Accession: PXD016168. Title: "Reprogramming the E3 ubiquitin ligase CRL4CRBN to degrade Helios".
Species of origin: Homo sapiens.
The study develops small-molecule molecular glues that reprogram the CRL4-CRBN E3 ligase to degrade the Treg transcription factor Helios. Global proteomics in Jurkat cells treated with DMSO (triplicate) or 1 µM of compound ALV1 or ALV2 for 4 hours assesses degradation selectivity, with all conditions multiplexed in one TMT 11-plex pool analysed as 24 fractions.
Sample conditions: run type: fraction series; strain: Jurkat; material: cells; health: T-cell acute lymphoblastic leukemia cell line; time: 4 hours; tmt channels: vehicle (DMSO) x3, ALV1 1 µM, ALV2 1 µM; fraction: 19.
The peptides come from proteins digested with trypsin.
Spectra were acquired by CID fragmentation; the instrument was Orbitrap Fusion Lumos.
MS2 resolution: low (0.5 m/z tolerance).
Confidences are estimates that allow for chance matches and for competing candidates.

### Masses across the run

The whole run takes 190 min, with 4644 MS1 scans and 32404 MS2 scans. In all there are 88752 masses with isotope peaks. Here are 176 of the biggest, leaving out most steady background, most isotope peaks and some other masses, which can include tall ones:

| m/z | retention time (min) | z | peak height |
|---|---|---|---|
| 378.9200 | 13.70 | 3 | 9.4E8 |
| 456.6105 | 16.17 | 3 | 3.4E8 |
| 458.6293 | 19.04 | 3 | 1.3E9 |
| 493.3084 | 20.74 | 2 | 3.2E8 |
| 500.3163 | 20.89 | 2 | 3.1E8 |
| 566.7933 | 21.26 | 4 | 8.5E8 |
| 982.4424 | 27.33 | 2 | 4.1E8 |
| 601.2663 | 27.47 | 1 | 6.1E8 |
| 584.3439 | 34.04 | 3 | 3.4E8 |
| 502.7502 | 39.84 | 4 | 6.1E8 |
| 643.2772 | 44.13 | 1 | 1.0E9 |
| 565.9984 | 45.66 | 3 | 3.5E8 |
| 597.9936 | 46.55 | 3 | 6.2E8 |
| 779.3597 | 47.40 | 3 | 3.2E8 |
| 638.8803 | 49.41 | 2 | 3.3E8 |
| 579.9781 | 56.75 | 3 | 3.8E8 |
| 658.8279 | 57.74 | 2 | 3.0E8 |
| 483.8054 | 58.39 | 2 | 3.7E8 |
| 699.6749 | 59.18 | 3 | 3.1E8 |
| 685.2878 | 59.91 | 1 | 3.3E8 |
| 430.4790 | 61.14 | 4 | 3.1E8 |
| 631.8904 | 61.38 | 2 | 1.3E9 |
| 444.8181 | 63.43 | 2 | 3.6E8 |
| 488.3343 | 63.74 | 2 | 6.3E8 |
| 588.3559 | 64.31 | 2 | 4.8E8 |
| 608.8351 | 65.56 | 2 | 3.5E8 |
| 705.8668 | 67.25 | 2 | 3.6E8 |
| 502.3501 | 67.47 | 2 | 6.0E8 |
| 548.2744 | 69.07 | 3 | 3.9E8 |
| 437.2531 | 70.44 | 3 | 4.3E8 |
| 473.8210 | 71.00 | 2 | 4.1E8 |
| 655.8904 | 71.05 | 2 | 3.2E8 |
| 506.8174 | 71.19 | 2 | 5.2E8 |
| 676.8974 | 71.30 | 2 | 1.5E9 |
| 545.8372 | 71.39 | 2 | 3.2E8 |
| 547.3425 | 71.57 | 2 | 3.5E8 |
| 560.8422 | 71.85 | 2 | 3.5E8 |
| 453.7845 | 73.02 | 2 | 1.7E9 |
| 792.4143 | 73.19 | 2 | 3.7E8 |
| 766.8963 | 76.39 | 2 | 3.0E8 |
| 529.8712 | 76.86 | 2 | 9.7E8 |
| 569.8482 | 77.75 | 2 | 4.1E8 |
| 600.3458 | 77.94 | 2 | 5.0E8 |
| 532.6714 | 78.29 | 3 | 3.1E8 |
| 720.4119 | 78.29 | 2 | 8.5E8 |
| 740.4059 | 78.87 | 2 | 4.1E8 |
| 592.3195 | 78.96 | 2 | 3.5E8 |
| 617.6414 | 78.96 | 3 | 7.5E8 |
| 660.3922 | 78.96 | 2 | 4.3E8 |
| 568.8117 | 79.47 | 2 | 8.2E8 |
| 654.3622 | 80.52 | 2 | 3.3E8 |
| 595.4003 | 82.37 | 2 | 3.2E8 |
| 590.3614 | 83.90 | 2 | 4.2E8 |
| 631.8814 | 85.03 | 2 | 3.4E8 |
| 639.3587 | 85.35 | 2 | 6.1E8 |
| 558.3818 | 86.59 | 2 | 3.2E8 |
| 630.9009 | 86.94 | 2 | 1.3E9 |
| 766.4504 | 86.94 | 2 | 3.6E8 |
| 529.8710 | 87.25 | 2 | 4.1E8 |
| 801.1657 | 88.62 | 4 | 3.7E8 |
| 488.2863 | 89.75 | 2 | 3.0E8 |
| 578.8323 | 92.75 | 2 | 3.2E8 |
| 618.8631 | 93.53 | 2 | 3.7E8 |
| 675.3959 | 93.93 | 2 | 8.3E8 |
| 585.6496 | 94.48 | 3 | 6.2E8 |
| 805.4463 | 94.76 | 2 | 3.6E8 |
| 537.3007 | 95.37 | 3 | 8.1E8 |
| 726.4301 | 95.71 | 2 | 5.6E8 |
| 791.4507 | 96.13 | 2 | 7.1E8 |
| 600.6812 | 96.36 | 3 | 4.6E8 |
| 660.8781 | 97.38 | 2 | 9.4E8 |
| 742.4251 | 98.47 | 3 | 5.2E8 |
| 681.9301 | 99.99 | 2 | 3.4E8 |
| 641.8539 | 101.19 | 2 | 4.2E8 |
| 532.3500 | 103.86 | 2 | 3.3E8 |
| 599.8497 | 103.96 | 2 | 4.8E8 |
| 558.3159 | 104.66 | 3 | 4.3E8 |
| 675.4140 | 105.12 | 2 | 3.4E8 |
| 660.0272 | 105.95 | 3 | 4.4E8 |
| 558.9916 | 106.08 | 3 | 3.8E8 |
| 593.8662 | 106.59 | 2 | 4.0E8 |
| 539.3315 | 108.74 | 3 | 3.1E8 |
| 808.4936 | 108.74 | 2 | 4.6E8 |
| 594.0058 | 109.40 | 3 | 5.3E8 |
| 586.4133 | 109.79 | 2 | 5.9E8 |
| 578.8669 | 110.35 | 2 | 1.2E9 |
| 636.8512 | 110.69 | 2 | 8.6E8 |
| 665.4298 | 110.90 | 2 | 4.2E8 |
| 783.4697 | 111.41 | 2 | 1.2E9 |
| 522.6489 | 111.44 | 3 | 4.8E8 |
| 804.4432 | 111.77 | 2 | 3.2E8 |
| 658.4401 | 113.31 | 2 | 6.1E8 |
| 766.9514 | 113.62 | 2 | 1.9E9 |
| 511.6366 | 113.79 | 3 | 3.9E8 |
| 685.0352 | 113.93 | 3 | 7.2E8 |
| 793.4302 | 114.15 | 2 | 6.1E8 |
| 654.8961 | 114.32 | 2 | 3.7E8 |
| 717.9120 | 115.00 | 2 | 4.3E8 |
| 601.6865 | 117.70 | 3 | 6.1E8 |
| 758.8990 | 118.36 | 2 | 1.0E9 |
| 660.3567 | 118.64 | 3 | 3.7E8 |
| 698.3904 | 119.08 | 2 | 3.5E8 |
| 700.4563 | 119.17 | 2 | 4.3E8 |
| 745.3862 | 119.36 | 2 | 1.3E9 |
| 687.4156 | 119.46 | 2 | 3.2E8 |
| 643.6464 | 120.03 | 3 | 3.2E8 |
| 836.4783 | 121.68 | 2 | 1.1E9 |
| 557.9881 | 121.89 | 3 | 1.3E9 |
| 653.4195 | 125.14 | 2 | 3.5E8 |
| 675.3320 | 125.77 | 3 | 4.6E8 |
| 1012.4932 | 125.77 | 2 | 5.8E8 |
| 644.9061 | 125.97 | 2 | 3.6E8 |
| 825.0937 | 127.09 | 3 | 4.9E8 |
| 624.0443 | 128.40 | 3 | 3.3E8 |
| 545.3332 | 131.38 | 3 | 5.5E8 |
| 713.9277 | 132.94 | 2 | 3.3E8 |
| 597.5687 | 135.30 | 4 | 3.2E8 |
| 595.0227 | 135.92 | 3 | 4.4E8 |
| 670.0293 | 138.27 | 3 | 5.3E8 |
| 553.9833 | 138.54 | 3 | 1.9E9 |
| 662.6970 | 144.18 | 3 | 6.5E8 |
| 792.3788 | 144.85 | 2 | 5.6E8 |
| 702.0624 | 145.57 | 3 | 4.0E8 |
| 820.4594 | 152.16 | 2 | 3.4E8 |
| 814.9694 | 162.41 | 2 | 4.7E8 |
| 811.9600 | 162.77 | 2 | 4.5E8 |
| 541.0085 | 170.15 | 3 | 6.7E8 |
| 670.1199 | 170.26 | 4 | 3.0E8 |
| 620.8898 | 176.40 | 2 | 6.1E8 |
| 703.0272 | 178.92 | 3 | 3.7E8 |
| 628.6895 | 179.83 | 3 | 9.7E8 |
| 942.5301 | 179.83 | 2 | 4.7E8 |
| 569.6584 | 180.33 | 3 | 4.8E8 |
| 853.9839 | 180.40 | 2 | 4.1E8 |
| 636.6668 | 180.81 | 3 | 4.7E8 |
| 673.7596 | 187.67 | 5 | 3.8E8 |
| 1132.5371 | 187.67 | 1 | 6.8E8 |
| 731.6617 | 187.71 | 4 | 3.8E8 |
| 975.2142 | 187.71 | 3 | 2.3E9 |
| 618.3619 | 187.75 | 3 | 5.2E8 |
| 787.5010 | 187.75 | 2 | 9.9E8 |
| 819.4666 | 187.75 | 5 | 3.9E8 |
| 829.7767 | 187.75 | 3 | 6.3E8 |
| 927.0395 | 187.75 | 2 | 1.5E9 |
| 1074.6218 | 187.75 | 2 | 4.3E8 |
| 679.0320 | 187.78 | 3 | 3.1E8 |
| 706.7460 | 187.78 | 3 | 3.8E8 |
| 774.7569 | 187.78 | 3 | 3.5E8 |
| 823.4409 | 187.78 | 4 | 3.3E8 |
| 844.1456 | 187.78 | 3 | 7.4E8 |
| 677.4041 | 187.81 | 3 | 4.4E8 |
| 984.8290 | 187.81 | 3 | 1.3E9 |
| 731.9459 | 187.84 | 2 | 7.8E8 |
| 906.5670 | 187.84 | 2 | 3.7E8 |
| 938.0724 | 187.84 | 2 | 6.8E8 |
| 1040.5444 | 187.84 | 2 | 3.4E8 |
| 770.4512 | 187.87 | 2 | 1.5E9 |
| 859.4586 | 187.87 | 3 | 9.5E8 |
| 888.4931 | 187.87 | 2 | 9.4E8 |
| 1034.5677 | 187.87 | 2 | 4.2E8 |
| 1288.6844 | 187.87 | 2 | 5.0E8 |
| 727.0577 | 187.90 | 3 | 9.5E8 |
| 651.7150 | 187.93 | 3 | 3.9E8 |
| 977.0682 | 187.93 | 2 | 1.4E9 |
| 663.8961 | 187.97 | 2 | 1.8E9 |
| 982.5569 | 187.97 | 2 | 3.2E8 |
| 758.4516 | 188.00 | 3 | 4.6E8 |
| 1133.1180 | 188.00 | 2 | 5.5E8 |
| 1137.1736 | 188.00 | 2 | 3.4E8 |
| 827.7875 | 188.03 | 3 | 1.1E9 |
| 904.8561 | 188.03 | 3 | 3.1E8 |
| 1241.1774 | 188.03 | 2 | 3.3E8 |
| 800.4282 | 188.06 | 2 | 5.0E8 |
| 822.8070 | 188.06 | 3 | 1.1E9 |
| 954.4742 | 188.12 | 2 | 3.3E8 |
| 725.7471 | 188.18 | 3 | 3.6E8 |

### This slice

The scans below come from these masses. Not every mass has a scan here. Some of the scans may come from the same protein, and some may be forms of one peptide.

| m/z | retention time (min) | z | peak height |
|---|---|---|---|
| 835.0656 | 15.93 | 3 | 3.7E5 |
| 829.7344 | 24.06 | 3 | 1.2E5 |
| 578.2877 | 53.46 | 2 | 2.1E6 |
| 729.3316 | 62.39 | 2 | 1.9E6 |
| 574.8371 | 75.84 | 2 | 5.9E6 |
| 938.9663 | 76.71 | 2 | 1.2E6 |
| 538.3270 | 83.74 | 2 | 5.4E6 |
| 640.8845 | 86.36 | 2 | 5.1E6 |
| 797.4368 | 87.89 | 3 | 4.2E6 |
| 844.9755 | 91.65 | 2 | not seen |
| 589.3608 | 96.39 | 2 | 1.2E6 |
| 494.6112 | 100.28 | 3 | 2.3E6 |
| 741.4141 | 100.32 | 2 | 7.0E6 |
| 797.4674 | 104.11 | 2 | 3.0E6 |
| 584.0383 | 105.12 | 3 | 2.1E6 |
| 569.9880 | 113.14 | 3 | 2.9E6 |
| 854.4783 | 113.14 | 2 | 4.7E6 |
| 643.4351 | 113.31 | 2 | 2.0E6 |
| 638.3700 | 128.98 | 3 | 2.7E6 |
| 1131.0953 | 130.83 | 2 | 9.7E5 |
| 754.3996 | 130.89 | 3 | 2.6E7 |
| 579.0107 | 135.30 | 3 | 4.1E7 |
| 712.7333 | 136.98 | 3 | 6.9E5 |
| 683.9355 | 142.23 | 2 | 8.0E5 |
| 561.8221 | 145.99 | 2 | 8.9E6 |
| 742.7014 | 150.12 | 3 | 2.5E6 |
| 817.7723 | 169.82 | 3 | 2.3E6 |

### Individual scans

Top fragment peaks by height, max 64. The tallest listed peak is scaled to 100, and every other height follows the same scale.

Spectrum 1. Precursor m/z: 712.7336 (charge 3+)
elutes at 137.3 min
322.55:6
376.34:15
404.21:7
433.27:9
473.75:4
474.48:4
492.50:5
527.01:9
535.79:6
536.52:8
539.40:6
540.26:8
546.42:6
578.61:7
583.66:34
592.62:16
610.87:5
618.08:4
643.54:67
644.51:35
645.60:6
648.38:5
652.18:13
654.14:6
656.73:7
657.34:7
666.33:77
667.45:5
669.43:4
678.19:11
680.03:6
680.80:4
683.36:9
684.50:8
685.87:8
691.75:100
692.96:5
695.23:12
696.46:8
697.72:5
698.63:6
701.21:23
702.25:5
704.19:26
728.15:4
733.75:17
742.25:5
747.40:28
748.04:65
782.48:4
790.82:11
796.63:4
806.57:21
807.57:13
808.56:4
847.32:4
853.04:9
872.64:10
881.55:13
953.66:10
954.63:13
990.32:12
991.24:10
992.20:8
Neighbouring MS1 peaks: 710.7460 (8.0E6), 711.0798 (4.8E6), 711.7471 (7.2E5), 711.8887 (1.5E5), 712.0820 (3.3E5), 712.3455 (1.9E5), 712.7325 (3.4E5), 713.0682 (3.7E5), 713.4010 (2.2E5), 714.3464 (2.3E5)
Annotated peaks:
y1 +K(tmt): 376.34
y2 +G: 433.27
y3 +L: 546.42
y4 +P: 643.54
y5 +Y: 806.57
y6 +F: 953.66
y10(2+): 678.19
b4: 669.43
b5 +I: 782.48
b7(2+) +SN: 492.50
b9(2+) +SL: 592.62
b10(2+) +F: 666.33
b11(2+) +Y: 747.40
b8-H2O(2+): 527.01
b9-H2O(2+): 583.66
y4 isotope: 644.51
y5 isotope: 807.57
Call: (tmt)-SNTHISNSLFYPLGK(tmt)
Estimated probability: 99%
Close rivals: nothing close
From: 5'-3' DNA helicase ZGRF1 (ZGRF1, Q86YA3)

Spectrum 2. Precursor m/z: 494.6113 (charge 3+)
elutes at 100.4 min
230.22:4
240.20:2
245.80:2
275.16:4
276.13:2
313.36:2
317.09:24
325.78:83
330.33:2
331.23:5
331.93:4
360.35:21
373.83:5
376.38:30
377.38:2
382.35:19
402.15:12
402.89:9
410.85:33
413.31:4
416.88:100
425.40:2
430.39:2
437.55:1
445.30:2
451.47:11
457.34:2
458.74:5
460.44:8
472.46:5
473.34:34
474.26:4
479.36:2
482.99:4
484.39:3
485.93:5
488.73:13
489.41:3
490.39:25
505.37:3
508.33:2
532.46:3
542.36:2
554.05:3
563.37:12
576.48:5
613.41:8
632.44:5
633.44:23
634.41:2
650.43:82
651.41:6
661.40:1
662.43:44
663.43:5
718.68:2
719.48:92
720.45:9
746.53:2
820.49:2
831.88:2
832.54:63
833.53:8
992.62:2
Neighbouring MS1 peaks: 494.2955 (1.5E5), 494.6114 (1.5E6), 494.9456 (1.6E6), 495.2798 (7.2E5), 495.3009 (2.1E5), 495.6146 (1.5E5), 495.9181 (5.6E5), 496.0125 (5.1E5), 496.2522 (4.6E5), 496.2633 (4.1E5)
Annotated peaks:
y1 +K(tmt): 376.38
y2 +N: 490.39
y2(2+): 245.80
y3 +C(cam): 650.43
y3(2+): 325.78
y4(2+) +I: 382.35
y5 +G: 820.49
y5(2+): 410.85
y6(2+) +V: 460.44
b3 +(tmt)-DFA: 563.37
b4 +V: 662.43
b4(2+): 331.93
b5 +G: 719.48
b5(2+): 360.35
b6 +I: 832.54
b6(2+): 416.88
b7 +C(cam): 992.62
b8(2+) +N: 554.05
y2-H2O: 472.46
y2-NH3: 473.34
y3-H2O: 632.44
y3-NH3: 633.44
prec-H2O(3+): 488.73
y1 isotope: 377.38
y3-NH3 isotope: 634.41
y3 isotope: 651.41
b4 isotope: 663.43
b5 isotope: 720.45
b6 isotope: 833.53
Call: (tmt)-DFAVGIC(cam)NK(tmt)
Estimated probability: 99%
Close rivals: nothing close
From: Integrator complex subunit 7 (INTS7, Q9NVH2)

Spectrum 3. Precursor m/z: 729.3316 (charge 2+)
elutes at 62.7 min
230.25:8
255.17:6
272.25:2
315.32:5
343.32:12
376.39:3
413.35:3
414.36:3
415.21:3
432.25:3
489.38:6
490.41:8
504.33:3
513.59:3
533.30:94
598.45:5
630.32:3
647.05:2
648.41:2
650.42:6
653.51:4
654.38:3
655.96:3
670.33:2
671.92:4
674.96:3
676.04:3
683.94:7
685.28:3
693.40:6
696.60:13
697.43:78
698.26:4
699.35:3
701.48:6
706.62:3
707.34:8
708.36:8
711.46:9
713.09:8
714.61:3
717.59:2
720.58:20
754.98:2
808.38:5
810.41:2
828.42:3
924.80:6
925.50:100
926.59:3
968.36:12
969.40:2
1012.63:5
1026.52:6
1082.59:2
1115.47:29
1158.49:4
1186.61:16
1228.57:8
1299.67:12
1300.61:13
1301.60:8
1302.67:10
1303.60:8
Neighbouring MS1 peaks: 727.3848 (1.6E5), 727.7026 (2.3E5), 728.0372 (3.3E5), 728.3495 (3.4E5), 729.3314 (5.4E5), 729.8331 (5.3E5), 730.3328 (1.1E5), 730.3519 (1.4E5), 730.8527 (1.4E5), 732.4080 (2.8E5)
Annotated peaks:
y2 +PR: 272.25
y3 +C(cam): 432.25
y4 +T: 533.30
y5 +D: 648.41
y6 +C(cam): 808.38
y7 +C(cam): 968.36
y8 +F: 1115.47
b1 +(tmt)-L: 343.32
b2 +F: 490.41
b3 +C(cam): 650.42
b4 +C(cam): 810.41
b5 +D: 925.50
b6 +T: 1026.52
b7 +C(cam): 1186.61
y2-NH3: 255.17
y5-H2O: 630.32
a1: 315.32
prec-H2O(2+): 720.58
b5 isotope: 926.59
y7 isotope: 969.40
Call: (tmt)-LFC(cam)C(cam)DTC(cam)PR
Estimated probability: 99%
Close rivals: nothing close
From: Isoform Sp100-C of Nuclear autoantigen Sp-100 (SP100, P23497-4)

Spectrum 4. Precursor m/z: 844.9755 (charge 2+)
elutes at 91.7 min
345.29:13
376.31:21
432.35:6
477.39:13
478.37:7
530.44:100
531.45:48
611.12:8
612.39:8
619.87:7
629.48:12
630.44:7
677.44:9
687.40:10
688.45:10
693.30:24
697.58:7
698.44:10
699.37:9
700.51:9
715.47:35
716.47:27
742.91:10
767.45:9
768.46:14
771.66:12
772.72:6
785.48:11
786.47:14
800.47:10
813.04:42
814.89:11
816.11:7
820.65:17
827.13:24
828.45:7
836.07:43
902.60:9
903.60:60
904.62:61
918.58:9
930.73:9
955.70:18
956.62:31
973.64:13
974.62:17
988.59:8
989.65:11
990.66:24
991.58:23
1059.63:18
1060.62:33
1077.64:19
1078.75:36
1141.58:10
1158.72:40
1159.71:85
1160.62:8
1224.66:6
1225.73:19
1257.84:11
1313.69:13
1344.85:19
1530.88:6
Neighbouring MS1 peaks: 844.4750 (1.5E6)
Annotated peaks: -
Call: unknown

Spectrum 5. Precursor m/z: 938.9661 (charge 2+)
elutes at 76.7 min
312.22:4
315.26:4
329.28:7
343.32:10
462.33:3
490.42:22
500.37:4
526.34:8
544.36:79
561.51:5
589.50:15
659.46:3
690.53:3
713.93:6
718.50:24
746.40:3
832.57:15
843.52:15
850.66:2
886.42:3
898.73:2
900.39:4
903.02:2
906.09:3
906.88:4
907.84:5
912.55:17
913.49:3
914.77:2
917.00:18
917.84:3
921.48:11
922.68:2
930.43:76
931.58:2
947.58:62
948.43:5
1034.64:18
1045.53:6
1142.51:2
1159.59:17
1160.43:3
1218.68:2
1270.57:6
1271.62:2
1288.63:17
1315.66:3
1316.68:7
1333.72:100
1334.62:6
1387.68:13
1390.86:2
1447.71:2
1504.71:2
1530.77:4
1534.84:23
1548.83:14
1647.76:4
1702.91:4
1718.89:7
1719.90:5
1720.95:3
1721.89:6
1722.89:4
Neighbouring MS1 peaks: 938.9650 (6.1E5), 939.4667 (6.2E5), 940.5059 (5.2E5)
Annotated peaks:
y3 +PGR: 329.28
y6 +GGT: 544.36
y7 +D: 659.46
y8 +S: 746.40
y9 +P: 843.52
y11 +DS: 1045.53
y12 +N: 1159.59
y13 +E: 1288.63
y14 +V: 1387.68
y15 +F: 1534.84
b1 +(tmt)-L: 343.32
b2 +F: 490.42
b3 +V: 589.50
b4 +E: 718.50
b5 +N: 832.57
b6 +D: 947.58
b7 +S: 1034.64
b9 +PS: 1218.68
b10 +D: 1333.72
b11 +G: 1390.86
b12 +G: 1447.71
b13 +T: 1548.83
b15 +PG: 1702.91
y3-NH3: 312.22
y6-H2O: 526.34
y10-H2O: 912.55
y12-NH3: 1142.51
y13-H2O: 1270.57
b10-H2O: 1315.66
b10-NH3: 1316.68
b13-H2O: 1530.77
a1: 315.26
a2: 462.33
a3: 561.51
a4: 690.53
b6 isotope: 948.43
y12 isotope: 1160.43
b10 isotope: 1334.62
Call: (tmt)-LFVENDSPSDGGTPGR
Estimated probability: 99%
Close rivals: nothing close
From: Retinoblastoma-like protein 2 (RBL2, Q08999)

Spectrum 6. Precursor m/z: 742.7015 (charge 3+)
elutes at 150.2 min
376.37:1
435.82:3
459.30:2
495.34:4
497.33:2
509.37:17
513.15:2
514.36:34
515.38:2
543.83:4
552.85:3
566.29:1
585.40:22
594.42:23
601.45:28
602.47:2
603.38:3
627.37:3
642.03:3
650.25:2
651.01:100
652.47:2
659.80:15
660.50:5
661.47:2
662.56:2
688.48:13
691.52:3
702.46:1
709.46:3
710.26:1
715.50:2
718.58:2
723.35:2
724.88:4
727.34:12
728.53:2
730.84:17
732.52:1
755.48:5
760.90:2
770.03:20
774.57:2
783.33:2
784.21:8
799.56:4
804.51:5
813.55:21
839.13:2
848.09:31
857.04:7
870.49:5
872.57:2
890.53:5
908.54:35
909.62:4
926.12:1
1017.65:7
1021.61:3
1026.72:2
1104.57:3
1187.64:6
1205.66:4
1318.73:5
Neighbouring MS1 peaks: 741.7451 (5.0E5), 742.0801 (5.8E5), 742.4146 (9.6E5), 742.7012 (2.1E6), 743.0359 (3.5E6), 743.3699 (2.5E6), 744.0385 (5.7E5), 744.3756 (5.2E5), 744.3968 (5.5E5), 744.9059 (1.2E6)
Annotated peaks:
y4: 514.36
y5 +S: 601.45
y6 +S: 688.48
y8 +YG: 908.54
y9 +L: 1021.61
b2 +(tmt)-DN: 459.30
b4 +PA: 627.37
b5 +Q: 755.48
b6 +D: 870.49
b7(2+) +F: 509.37
b8 +S: 1104.57
b9 +T: 1205.66
b9(2+): 603.38
b10 +L: 1318.73
b10(2+): 659.80
b12(2+) +YG: 770.03
b13(2+) +S: 813.55
b14(2+) +S: 857.04
y8-H2O: 890.53
b9-H2O: 1187.64
b9-H2O(2+): 594.42
b10-H2O(2+): 651.01
b12-H2O(2+): 760.90
b13-H2O(2+): 804.51
b14-H2O(2+): 848.09
y4 isotope: 515.38
y5 isotope: 602.47
y8 isotope: 909.62
Call: (tmt)-DNPAQDFSTLYGSSPLER
Estimated probability: 99%
Close rivals: nothing close
From: Mediator of RNA polymerase II transcription subunit 1 (MED1, Q15648)

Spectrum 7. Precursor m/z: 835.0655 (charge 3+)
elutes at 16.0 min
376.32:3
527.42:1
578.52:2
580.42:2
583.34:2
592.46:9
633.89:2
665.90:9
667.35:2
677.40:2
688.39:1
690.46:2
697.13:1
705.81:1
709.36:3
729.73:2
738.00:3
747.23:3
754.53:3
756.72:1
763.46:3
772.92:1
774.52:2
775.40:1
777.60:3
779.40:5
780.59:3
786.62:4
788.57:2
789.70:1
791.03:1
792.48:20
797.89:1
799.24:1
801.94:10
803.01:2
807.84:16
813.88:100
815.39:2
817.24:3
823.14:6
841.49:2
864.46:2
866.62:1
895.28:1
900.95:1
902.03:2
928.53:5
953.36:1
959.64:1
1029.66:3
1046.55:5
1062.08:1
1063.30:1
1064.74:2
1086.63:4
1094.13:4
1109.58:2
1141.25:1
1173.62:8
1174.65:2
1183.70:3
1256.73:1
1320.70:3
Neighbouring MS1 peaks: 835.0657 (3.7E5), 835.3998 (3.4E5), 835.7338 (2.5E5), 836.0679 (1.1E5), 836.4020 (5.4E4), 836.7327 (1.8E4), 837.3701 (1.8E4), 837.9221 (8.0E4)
Annotated peaks:
y1 +K(tmt): 376.32
y5: 754.53
y6 +S: 841.49
y7 +S: 928.53
y8 +T: 1029.66
y9 +G: 1086.63
y10 +S: 1173.62
y11 +M(ox): 1320.70
y21(2+): 1094.13
b10: 1046.55
b11 +H: 1183.70
b11(2+): 592.46
b12(2+) +M(ox): 665.90
b13(2+) +S: 709.36
b14(2+) +G: 738.00
b15(2+) +T: 788.57
b21(2+): 1064.74
y14-H2O(2+): 792.48
y16-H2O(2+): 864.46
b15-H2O(2+): 779.40
b16-H2O(2+): 823.14
y10 isotope: 1174.65
Call: (tmt)-SPISSGSGGSHM(ox)SGTSSSSGM(ox)K(tmt)
Estimated probability: 99%
Close rivals: nothing close
From: Mediator of RNA polymerase II transcription subunit 1 (MED1, Q15648)

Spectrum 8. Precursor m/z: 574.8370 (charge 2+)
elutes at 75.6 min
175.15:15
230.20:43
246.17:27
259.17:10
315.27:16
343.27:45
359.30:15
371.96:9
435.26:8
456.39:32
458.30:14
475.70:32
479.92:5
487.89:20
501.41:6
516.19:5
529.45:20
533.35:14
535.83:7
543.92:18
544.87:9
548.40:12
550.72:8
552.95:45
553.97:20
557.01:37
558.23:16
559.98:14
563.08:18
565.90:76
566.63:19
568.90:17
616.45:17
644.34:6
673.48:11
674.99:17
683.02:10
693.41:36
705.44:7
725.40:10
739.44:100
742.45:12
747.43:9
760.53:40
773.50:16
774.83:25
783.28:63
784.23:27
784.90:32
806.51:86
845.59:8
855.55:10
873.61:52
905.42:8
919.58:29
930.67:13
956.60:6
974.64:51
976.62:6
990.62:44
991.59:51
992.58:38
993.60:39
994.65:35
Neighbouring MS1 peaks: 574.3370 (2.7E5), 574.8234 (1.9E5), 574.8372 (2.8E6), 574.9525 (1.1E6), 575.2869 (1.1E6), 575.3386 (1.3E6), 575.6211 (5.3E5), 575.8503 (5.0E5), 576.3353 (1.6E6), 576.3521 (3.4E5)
Annotated peaks:
y1 +R: 175.15
y5: 533.35
y6 +C(cam): 693.41
y7 +L: 806.51
b1 +(tmt)-L: 343.27
b2 +L: 456.39
b3 +C(cam): 616.45
b4 +G: 673.48
b5 +S: 760.53
b6 +L: 873.61
b7 +T: 974.64
b5-H2O: 742.45
b6-H2O: 855.55
b7-H2O: 956.60
a1: 315.27
a6: 845.59
prec-H2O(2+): 565.90
Call: (tmt)-LLC(cam)GSLTR
Estimated probability: 99%
Close rivals: nothing close
From: Gem-associated protein 4 (GEMIN4, P57678)

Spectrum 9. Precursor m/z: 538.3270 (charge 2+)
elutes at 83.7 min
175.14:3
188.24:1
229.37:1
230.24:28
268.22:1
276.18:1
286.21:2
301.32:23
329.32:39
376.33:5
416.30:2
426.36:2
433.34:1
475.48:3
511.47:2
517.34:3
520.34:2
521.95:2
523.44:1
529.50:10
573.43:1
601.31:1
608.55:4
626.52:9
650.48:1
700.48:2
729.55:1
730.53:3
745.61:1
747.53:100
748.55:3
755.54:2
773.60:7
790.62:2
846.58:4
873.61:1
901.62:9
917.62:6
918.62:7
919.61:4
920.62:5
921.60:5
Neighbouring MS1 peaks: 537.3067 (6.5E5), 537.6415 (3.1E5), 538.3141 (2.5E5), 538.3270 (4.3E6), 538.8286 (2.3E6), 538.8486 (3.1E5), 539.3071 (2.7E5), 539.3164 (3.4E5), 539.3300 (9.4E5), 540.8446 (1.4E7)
Annotated peaks:
y1 +R: 175.14
y6: 747.53
b1 +(tmt)-V: 329.32
b4 +PLS: 626.52
b5 +F: 773.60
b6 +Q: 901.62
y6-NH3: 730.53
b4-H2O: 608.55
a1: 301.32
a3: 511.47
prec-H2O(2+): 529.50
y6 isotope: 748.55
Call: (tmt)-VPLSFQR
Estimated probability: 98%
Close rivals: nothing close
From: Integrator complex subunit 7 (INTS7, Q9NVH2)

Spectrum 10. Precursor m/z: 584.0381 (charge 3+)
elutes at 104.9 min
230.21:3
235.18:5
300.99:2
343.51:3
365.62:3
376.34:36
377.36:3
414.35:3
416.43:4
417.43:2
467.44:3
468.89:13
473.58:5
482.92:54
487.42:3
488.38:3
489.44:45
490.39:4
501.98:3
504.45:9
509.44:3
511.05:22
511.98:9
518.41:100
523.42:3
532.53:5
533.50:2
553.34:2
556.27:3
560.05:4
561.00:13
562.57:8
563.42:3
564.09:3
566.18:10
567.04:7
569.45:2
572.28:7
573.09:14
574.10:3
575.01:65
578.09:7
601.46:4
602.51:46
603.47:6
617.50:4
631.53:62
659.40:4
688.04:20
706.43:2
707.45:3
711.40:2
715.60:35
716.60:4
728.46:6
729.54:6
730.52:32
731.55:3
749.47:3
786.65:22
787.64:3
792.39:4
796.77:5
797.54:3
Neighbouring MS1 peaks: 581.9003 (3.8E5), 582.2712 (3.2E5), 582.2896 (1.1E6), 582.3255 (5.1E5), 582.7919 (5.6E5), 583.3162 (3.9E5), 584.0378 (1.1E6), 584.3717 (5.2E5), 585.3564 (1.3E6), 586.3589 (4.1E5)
Annotated peaks:
y1 +K(tmt): 376.34
y2 +L: 489.44
y3 +L: 602.51
y4 +I: 715.60
y5 +A: 786.65
y7(2+) +PH: 511.05
b5: 659.40
b6 +A: 730.52
b8(2+) +PH: 482.92
b9(2+) +A: 518.41
b11(2+) +IL: 631.53
b12(2+) +L: 688.04
a3: 487.42
b10(2+) or y9(2+): 575.01
y1 isotope: 377.36
y2 isotope: 490.39
y3 isotope: 603.47
y4 isotope: 716.60
b6 isotope: 731.55
y5 isotope: 787.64
Call: (tmt)-VVSSGAPHAILLK(tmt)
Estimated probability: 99%
Close rivals: nothing close
From: All-trans-retinol 13,14-reductase (RETSAT, Q6NUM9)

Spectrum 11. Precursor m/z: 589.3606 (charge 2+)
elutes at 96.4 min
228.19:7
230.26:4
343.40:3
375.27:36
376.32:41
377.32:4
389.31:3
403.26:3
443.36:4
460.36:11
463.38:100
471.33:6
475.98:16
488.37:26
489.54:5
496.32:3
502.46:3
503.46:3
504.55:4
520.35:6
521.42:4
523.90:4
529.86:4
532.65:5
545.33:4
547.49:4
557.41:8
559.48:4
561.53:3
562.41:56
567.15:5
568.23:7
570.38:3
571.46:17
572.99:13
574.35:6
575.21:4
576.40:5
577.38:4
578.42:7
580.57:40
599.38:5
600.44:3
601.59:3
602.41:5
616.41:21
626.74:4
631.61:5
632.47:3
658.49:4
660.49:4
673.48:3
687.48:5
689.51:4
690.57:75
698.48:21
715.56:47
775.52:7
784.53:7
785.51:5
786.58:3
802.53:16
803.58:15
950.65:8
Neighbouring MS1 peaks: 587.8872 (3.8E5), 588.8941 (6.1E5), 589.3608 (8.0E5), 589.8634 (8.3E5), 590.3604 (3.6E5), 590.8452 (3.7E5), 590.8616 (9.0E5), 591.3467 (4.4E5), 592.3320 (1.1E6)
Annotated peaks:
y1 +K(tmt): 376.32
y2 +S: 463.38
y3 +V: 562.41
y4 +Q: 690.57
y5 +I: 803.58
y6 +F: 950.65
y6(2+): 475.98
b2 +LN: 228.19
b3 +F: 375.27
b4 +I: 488.37
b5 +Q: 616.41
b6 +V: 715.56
b7 +S: 802.53
y4-NH3: 673.48
b4-NH3: 471.33
b5-NH3: 599.38
b6-NH3: 698.48
b7-H2O: 784.53
a4: 460.36
a6: 687.48
prec-H2O(2+): 580.57
y1 isotope: 377.32
b4 isotope: 489.54
Call: LNFIQVSK(tmt)
Estimated probability: 99%
Close rivals: nothing close
From: Integrator complex subunit 9 (INTS9, Q9NV88)

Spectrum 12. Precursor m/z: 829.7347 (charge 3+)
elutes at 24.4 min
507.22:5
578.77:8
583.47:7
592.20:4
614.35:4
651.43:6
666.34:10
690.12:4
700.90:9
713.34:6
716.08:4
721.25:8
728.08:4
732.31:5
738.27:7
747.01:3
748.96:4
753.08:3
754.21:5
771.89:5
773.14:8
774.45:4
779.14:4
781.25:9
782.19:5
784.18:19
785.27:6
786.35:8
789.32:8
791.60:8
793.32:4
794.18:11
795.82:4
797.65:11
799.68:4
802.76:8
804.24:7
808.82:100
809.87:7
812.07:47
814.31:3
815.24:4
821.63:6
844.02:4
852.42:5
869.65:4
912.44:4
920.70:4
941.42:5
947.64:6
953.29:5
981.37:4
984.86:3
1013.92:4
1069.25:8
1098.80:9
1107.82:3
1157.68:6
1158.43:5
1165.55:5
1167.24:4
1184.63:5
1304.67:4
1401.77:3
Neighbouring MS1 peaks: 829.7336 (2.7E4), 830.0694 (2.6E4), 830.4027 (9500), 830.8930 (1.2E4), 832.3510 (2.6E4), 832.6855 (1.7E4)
Against scan 7, the neutral mass is about 15.99 Da lighter. Shifted by that mass: scan 7's y7 to 912.44, y10 to 1157.68, y11 to 1304.67.
Annotated peaks:
y4: 651.43
y7 +SSS: 912.44
y10 +SGT: 1157.68
y11 +M(ox): 1304.67
y14(2+) +GSH: 793.32
b4: 614.35
y12(2+) or y5-NH3: 721.25
Call: (tmt)-SPISSGSGGSHM(ox)SGTSSSSGMK(tmt)
Estimated probability: 99%
Close rivals: nothing close
From: Mediator of RNA polymerase II transcription subunit 1 (MED1, Q15648)

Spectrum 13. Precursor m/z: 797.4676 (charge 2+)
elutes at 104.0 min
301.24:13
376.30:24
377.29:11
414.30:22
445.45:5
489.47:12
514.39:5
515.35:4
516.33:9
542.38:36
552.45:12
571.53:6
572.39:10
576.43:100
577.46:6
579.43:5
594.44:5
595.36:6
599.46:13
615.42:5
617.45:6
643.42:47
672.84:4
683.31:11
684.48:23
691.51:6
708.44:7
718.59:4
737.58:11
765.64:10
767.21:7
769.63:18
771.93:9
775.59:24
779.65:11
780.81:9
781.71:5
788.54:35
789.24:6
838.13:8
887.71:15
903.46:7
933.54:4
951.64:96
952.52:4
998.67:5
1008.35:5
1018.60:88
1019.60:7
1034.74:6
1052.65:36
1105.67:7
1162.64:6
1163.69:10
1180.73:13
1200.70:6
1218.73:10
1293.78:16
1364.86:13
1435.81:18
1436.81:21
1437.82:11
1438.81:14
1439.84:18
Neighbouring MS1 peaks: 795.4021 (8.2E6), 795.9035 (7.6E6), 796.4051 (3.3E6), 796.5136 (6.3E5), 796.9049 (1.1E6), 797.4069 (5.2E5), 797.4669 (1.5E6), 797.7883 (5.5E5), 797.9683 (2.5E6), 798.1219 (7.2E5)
Annotated peaks:
y1 +K(tmt): 376.30
y2 +L: 489.47
y3 +S: 576.43
y4 +D: 691.51
y6 +PY: 951.64
y7 +T: 1052.65
y8 +Q: 1180.73
y9 +L: 1293.78
b1 +(tmt)-A: 301.24
b2 +L: 414.30
b3 +Q: 542.38
b4 +T: 643.42
b6 +PY: 903.46
b7 +D: 1018.60
b8 +S: 1105.67
b9 +L: 1218.73
y6-H2O: 933.54
y7-H2O: 1034.74
y8-H2O: 1162.64
y8-NH3: 1163.69
b9-H2O: 1200.70
a3: 514.39
a4: 615.42
prec-H2O(2+): 788.54
y3 isotope: 577.46
y6 isotope: 952.52
b7 isotope: 1019.60
Call: (tmt)-ALQTPYDSLK(tmt)
Estimated probability: 99%
Close rivals: nothing close
From: Integrator complex subunit 7 (INTS7, Q9NVH2)

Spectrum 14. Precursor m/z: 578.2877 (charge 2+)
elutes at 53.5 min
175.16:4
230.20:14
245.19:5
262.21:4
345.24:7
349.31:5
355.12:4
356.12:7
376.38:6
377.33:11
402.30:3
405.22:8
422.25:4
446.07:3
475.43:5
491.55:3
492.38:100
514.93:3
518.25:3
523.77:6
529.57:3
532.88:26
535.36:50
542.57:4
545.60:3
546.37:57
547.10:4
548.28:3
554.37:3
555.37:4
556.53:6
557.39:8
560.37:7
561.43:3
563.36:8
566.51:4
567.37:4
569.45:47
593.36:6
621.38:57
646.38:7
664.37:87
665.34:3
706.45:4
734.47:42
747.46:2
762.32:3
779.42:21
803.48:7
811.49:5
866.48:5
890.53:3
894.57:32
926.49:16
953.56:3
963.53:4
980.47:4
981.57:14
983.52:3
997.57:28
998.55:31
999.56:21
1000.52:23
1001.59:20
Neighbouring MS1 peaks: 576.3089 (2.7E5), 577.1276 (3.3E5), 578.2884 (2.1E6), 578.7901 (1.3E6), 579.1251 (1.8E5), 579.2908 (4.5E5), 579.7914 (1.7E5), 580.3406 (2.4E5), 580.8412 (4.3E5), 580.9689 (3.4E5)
Annotated peaks:
y1 +R: 175.16
y2 +S: 262.21
y3 +C(cam): 422.25
y4 +L: 535.36
y5 +E: 664.37
y6 +D: 779.42
b1 +(tmt)-F: 377.33
b2 +D: 492.38
b3 +E: 621.38
b4 +L: 734.47
b5 +C(cam): 894.57
b6 +S: 981.57
y2-NH3: 245.19
y3-NH3: 405.22
y4-NH3: 518.25
y5-H2O: 646.38
y6-NH3: 762.32
b6-H2O: 963.53
a1: 349.31
a3: 593.36
a4: 706.45
a5: 866.48
a6: 953.56
prec-H2O(2+): 569.45
y5 isotope: 665.34
Call: (tmt)-FDELC(cam)SR
Estimated probability: 99%
Close rivals: nothing close
From: Retinoblastoma-like protein 2 (RBL2, Q08999)

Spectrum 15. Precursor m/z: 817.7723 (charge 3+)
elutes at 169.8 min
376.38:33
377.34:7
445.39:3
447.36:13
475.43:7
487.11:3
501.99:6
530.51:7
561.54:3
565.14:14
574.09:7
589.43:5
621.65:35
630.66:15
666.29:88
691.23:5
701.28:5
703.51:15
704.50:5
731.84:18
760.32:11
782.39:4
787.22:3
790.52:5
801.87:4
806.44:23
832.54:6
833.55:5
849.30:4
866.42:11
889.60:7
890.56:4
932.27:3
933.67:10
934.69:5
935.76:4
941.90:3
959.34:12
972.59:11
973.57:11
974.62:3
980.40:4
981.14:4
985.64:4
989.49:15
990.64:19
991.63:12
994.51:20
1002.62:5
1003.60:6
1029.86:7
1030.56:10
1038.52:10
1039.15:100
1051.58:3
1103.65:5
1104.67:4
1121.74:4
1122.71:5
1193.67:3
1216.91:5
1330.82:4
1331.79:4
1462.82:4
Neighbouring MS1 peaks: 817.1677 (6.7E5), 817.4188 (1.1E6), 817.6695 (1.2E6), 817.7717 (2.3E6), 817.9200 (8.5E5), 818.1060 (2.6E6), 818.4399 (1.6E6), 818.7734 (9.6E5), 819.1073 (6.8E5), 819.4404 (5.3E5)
Annotated peaks:
y1 +K(tmt): 376.38
y2 +V: 475.43
y3 +N: 589.43
y4 +N: 703.51
y5 +E: 832.54
y6 +T: 933.67
y7 +G: 990.64
y8 +M: 1121.74
y8(2+): 561.54
b5: 790.52
b6 +V: 889.60
b7 +L: 1002.62
b9(2+) +GS: 574.09
b10(2+) +L: 630.66
b11 +A: 1330.82
b11(2+): 666.29
b12(2+) +M: 731.84
b13(2+) +G: 760.32
b16(2+) +TEN: 932.27
b18(2+) +NV: 1038.52
y7-H2O: 972.59
y7-NH3: 973.57
y8-H2O: 1103.65
b9-H2O(2+): 565.14
b10-H2O(2+): 621.65
y1 isotope: 377.34
y4 isotope: 704.50
b6 isotope: 890.56
y6 isotope: 934.69
y7 isotope: 991.63
Call: (tmt)-TEC(cam)AVVLGSLAMGTENNVK(tmt)
Estimated probability: 99%
Close rivals: nothing close
From: Armadillo repeat-containing protein 8 (ARMC8, Q8IUR7)

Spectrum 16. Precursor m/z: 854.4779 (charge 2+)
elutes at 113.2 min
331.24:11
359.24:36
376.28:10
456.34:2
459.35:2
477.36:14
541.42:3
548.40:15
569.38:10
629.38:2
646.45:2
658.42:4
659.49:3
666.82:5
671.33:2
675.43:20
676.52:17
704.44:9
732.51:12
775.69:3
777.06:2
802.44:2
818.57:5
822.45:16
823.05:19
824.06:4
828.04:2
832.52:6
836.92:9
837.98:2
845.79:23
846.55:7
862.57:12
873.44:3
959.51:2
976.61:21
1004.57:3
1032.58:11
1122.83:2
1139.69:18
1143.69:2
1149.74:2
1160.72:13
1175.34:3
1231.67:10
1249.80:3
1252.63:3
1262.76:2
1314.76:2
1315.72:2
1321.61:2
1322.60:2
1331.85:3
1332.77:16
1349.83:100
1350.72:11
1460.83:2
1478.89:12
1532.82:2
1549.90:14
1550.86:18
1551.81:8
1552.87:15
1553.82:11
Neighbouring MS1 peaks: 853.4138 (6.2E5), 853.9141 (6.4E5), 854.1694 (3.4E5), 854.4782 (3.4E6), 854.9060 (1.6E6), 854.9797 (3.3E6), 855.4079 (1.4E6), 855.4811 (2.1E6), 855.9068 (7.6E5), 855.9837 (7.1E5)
Annotated peaks:
y1 +K(tmt): 376.28
y2 +T: 477.36
y3 +A: 548.40
y4 +Q: 676.52
y5 +W: 862.57
y6 +N: 976.61
y7 +Y: 1139.69
y8 +L: 1252.63
y9 +P: 1349.83
y9(2+): 675.43
b1 +(tmt)-E: 359.24
b2 +P: 456.34
b3 +L: 569.38
b4 +Y: 732.51
b5 +N: 846.55
b6 +W: 1032.58
b7 +Q: 1160.72
b8 +A: 1231.67
b9 +T: 1332.77
y2-H2O: 459.35
y4-H2O: 658.42
y6-NH3: 959.51
y9-H2O: 1331.85
b7-NH3: 1143.69
b9-H2O: 1314.76
a1: 331.24
a3: 541.42
a4: 704.44
a5: 818.57
a6: 1004.57
prec-H2O(2+): 845.79
y9 isotope: 1350.72
Call: (tmt)-EPLYNWQATK(tmt)
Estimated probability: 99%
Close rivals: nothing close
From: BTB/POZ domain-containing protein 1 (BTBD1, Q9H0C5)

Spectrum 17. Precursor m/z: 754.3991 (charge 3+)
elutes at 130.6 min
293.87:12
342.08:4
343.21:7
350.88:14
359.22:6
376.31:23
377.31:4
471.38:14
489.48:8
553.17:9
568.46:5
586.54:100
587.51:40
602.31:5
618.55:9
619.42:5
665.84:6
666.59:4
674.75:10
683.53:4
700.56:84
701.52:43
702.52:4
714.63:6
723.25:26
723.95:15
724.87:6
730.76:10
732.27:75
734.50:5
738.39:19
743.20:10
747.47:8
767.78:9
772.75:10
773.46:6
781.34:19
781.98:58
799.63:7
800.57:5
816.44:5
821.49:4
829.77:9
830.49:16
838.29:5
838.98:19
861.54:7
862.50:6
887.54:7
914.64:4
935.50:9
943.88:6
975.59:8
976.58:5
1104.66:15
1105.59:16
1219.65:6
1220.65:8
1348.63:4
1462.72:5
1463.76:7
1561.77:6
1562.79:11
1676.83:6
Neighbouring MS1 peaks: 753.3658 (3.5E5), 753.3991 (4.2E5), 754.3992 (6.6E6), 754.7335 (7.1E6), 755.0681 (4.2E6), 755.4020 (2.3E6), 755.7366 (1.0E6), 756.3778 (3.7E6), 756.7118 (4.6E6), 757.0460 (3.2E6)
Annotated peaks:
y1 +K(tmt): 376.31
y2 +L: 489.48
y3 +P: 586.54
y3(2+): 293.87
y4 +N: 700.56
y4(2+): 350.88
y5 +V: 799.63
y6 +D: 914.64
b1 +(tmt)-I: 343.21
b2 +Q: 471.38
b3 +F: 618.55
b4 +E: 747.47
b5 +N: 861.54
b6 +N: 975.59
b7 +E: 1104.66
b7(2+): 553.17
b8 +D: 1219.65
b9(2+) +Q: 674.75
b10 +D: 1462.72
b10(2+): 732.27
b11 +V: 1561.77
b11(2+): 781.34
y3-H2O: 568.46
y4-NH3: 683.53
y1 isotope: 377.31
y3 isotope: 587.51
b3 isotope: 619.42
y4 isotope: 701.52
y5 isotope: 800.57
b6 isotope: 976.58
Call: (tmt)-IQFENNEDQDVNPLK(tmt)
Estimated probability: 99%
Close rivals: nothing close
From: Elongator complex protein 1 (ELP1, O95163)

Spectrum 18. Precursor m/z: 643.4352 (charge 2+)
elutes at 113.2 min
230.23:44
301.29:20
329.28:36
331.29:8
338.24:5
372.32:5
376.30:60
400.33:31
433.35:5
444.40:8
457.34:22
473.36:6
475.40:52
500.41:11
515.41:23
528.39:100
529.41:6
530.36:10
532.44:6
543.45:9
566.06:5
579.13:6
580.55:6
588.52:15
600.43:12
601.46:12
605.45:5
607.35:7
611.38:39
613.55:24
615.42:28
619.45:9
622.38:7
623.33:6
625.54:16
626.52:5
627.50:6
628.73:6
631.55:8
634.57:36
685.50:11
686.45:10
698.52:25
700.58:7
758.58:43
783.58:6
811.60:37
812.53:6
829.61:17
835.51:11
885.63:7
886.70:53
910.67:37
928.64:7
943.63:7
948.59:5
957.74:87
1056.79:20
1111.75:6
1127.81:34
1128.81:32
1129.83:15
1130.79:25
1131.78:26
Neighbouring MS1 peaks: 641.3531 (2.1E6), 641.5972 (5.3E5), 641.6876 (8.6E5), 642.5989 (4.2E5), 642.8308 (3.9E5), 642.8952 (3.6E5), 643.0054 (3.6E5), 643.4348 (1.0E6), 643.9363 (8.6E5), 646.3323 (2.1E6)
Annotated peaks:
y1 +K(tmt): 376.30
y2 +V: 475.40
y3 +I: 588.52
y5 +IG: 758.58
y6 +A: 829.61
y7 +G: 886.70
y8 +A: 957.74
b1 +(tmt)-V: 329.28
b2 +A: 400.33
b3 +G: 457.34
b4 +A: 528.39
b6 +IG: 698.52
b7 +I: 811.60
b8 +V: 910.67
y4-H2O: 627.50
a1: 301.29
a2: 372.32
a4: 500.41
a7: 783.58
prec-H2O(2+): 634.57
b4 isotope: 529.41
Call: (tmt)-VAGAIGIVK(tmt)
Estimated probability: 99%
Close rivals: nothing close
From: 5'-3' DNA helicase ZGRF1 (ZGRF1, Q86YA3)

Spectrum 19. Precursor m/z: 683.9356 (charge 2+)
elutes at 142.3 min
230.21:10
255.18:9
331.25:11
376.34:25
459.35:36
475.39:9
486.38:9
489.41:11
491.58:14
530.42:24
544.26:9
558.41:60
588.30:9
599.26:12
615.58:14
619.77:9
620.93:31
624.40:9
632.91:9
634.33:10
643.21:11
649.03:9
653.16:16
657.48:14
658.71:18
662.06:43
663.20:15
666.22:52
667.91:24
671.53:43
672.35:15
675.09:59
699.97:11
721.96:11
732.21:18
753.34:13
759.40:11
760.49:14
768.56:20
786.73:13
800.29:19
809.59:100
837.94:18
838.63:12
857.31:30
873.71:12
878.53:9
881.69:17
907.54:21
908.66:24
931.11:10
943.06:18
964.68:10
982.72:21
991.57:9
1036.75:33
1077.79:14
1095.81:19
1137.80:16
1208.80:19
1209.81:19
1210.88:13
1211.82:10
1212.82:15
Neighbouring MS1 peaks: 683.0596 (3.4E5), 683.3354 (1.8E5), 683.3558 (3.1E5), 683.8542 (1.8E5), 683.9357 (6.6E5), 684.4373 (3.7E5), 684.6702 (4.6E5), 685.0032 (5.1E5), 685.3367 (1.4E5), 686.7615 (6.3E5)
Annotated peaks:
y4: 486.38
y7 +PLI: 809.59
y8 +V: 908.66
y9 +Q: 1036.75
b1 +(tmt)-T: 331.25
b2 +Q: 459.35
b3 +V: 558.41
b5 +PL: 768.56
b6 +I: 881.69
b7 +T: 982.72
b8 +L: 1095.81
y2-NH3: 255.18
b7-H2O: 964.68
b8-H2O: 1077.79
a3: 530.42
prec-H2O(2+): 675.09
Call: (tmt)-TQVPLITLPR
Estimated probability: 99%
Close rivals: nothing close
From: 5'-3' DNA helicase ZGRF1 (ZGRF1, Q86YA3)

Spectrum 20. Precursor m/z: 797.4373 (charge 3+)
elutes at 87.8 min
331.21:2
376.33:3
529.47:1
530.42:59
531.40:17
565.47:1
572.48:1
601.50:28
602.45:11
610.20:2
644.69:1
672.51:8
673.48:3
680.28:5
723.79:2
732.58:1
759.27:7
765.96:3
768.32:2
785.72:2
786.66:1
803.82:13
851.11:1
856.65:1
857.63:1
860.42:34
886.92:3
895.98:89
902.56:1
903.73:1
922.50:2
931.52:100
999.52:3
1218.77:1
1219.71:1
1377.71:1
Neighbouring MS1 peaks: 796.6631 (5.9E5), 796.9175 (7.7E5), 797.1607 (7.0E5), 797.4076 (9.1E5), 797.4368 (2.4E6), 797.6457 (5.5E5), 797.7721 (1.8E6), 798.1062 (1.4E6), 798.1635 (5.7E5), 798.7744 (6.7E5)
Annotated peaks:
y1 +K(tmt): 376.33
y3 +PG: 530.42
y4 +A: 601.50
y5 +A: 672.51
y6 +L: 785.72
y7 +A: 856.65
b5: 673.48
b8 +ASA: 902.56
b12: 1218.77
b12(2+): 610.20
b17(2+): 803.82
b18(2+) +L: 860.42
y3 isotope: 531.40
y4 isotope: 602.45
y6 isotope: 786.66
Call: (tmt)-TPSASASASSAASASAALAAPGK(tmt)
Estimated probability: 90%
Close rivals: nothing close
From: Transcription factor SOX-4 (SOX4, Q06945)

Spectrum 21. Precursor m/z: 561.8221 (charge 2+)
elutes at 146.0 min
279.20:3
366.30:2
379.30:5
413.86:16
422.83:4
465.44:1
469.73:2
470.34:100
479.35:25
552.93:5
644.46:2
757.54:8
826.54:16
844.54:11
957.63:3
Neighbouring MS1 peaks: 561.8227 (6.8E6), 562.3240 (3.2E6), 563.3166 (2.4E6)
Annotated peaks:
y2 +IF: 279.20
y3 +S: 366.30
y4 +L: 479.35
b4: 644.46
b5 +L: 757.54
b6 +S: 844.54
b7 +I: 957.63
b6-H2O: 826.54
prec-H2O(2+): 552.93
Call: (tmt)-TAQNLSIF
Estimated probability: 99%
Close rivals: nothing close
From: Protein diaphanous homolog 1 (DIAPH1, O60610) (or a close relative)

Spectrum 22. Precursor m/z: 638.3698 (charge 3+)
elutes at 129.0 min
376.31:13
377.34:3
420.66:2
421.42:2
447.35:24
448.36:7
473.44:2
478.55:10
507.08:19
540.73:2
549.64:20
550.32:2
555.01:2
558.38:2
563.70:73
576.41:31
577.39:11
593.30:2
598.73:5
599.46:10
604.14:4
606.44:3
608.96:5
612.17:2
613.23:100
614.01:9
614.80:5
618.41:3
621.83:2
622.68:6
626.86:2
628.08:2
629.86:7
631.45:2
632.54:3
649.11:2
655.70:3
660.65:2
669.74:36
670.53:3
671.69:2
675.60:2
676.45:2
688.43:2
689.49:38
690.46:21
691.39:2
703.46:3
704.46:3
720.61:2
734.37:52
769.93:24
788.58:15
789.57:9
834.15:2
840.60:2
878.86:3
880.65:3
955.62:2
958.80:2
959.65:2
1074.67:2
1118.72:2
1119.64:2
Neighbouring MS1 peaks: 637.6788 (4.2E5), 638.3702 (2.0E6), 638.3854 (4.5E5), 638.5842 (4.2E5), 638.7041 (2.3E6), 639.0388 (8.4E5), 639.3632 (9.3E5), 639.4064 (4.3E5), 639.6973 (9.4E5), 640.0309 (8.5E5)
Annotated peaks:
y1 +K(tmt): 376.31
y2 +A: 447.35
y3 +E: 576.41
y4 +L: 689.49
y5 +V: 788.58
b4: 703.46
b6 +HD: 955.62
b6(2+): 478.55
b7(2+) +G: 507.08
b8(2+) +L: 563.70
b9(2+) +V: 613.23
b10(2+) +L: 669.74
b11(2+) +E: 734.37
y3-H2O: 558.38
y1 isotope: 377.34
y2 isotope: 448.36
y3 isotope: 577.39
y4 isotope: 690.46
y5 isotope: 789.57
Call: (tmt)-LC(cam)SLHDGLVLEAK(tmt)
Estimated probability: 99%
Close rivals: nothing close
From: Retinoblastoma-like protein 2 (RBL2, Q08999)

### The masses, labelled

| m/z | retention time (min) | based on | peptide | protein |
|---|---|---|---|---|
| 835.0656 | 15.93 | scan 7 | (tmt)-SPISSGSGGSHM(ox)SGTSSSSGM(ox)K(tmt) | MED1 |
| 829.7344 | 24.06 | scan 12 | (tmt)-SPISSGSGGSHM(ox)SGTSSSSGMK(tmt) | MED1 |
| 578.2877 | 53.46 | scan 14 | (tmt)-FDELC(cam)SR | RBL2 |
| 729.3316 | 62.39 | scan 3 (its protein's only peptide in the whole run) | (tmt)-LFC(cam)C(cam)DTC(cam)PR | SP100 (rests on one peptide) |
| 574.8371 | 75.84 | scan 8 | (tmt)-LLC(cam)GSLTR | GEMIN4 |
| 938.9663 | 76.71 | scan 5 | (tmt)-LFVENDSPSDGGTPGR | RBL2 |
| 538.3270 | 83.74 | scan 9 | (tmt)-VPLSFQR | INTS7 |
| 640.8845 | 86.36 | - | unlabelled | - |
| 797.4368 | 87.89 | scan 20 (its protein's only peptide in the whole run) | (tmt)-TPSASASASSAASASAALAAPGK(tmt) | SOX4 (rests on one peptide) |
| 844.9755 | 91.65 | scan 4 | unlabelled | - |
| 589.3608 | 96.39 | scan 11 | LNFIQVSK(tmt) | INTS9 |
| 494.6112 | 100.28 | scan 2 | (tmt)-DFAVGIC(cam)NK(tmt) | INTS7 |
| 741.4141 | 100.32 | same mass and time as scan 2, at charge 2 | (tmt)-DFAVGIC(cam)NK(tmt) | INTS7 |
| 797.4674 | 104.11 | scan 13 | (tmt)-ALQTPYDSLK(tmt) | INTS7 |
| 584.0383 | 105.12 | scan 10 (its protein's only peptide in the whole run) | (tmt)-VVSSGAPHAILLK(tmt) | RETSAT (rests on one peptide) |
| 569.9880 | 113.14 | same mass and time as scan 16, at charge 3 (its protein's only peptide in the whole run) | (tmt)-EPLYNWQATK(tmt) | BTBD1 (rests on one peptide) |
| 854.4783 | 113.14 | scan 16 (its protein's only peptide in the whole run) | (tmt)-EPLYNWQATK(tmt) | BTBD1 (rests on one peptide) |
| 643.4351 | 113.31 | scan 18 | (tmt)-VAGAIGIVK(tmt) | ZGRF1 |
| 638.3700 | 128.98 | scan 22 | (tmt)-LC(cam)SLHDGLVLEAK(tmt) | RBL2 |
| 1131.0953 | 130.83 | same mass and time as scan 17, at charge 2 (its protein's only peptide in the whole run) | (tmt)-IQFENNEDQDVNPLK(tmt) | ELP1 (rests on one peptide) |
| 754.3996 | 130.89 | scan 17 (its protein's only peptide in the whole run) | (tmt)-IQFENNEDQDVNPLK(tmt) | ELP1 (rests on one peptide) |
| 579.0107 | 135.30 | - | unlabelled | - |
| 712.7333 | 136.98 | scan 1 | (tmt)-SNTHISNSLFYPLGK(tmt) | ZGRF1 |
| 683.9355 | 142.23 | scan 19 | (tmt)-TQVPLITLPR | ZGRF1 |
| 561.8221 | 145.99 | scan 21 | (tmt)-TAQNLSIF | DIAPH1 (or a close relative) |
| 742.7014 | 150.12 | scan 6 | (tmt)-DNPAQDFSTLYGSSPLER | MED1 |
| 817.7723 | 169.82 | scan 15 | (tmt)-TEC(cam)AVVLGSLAMGTENNVK(tmt) | ARMC8 |

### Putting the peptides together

- Scans 1, 18 and 19: 3 peptides of 5'-3' DNA helicase ZGRF1 (ZGRF1, Q86YA3). These scans cover residues 75-83, 756-770 and 1064-1073 of its 2104 residues.
- Scans 2, 9 and 13: 3 peptides of Integrator complex subunit 7 (INTS7, Q9NVH2). These scans cover residues 171-179, 299-308 and 787-793 of its 962 residues.
- Scans 5, 14 and 22: 3 peptides of Retinoblastoma-like protein 2 (RBL2, Q08999). These scans cover residues 49-55, 279-291 and 682-697 of its 1139 residues.
- Scans 6, 7 and 12: 2 peptides of Mediator of RNA polymerase II transcription subunit 1 (MED1, Q15648). These scans cover residues 651-668 and 1223-1244 of its 1581 residues.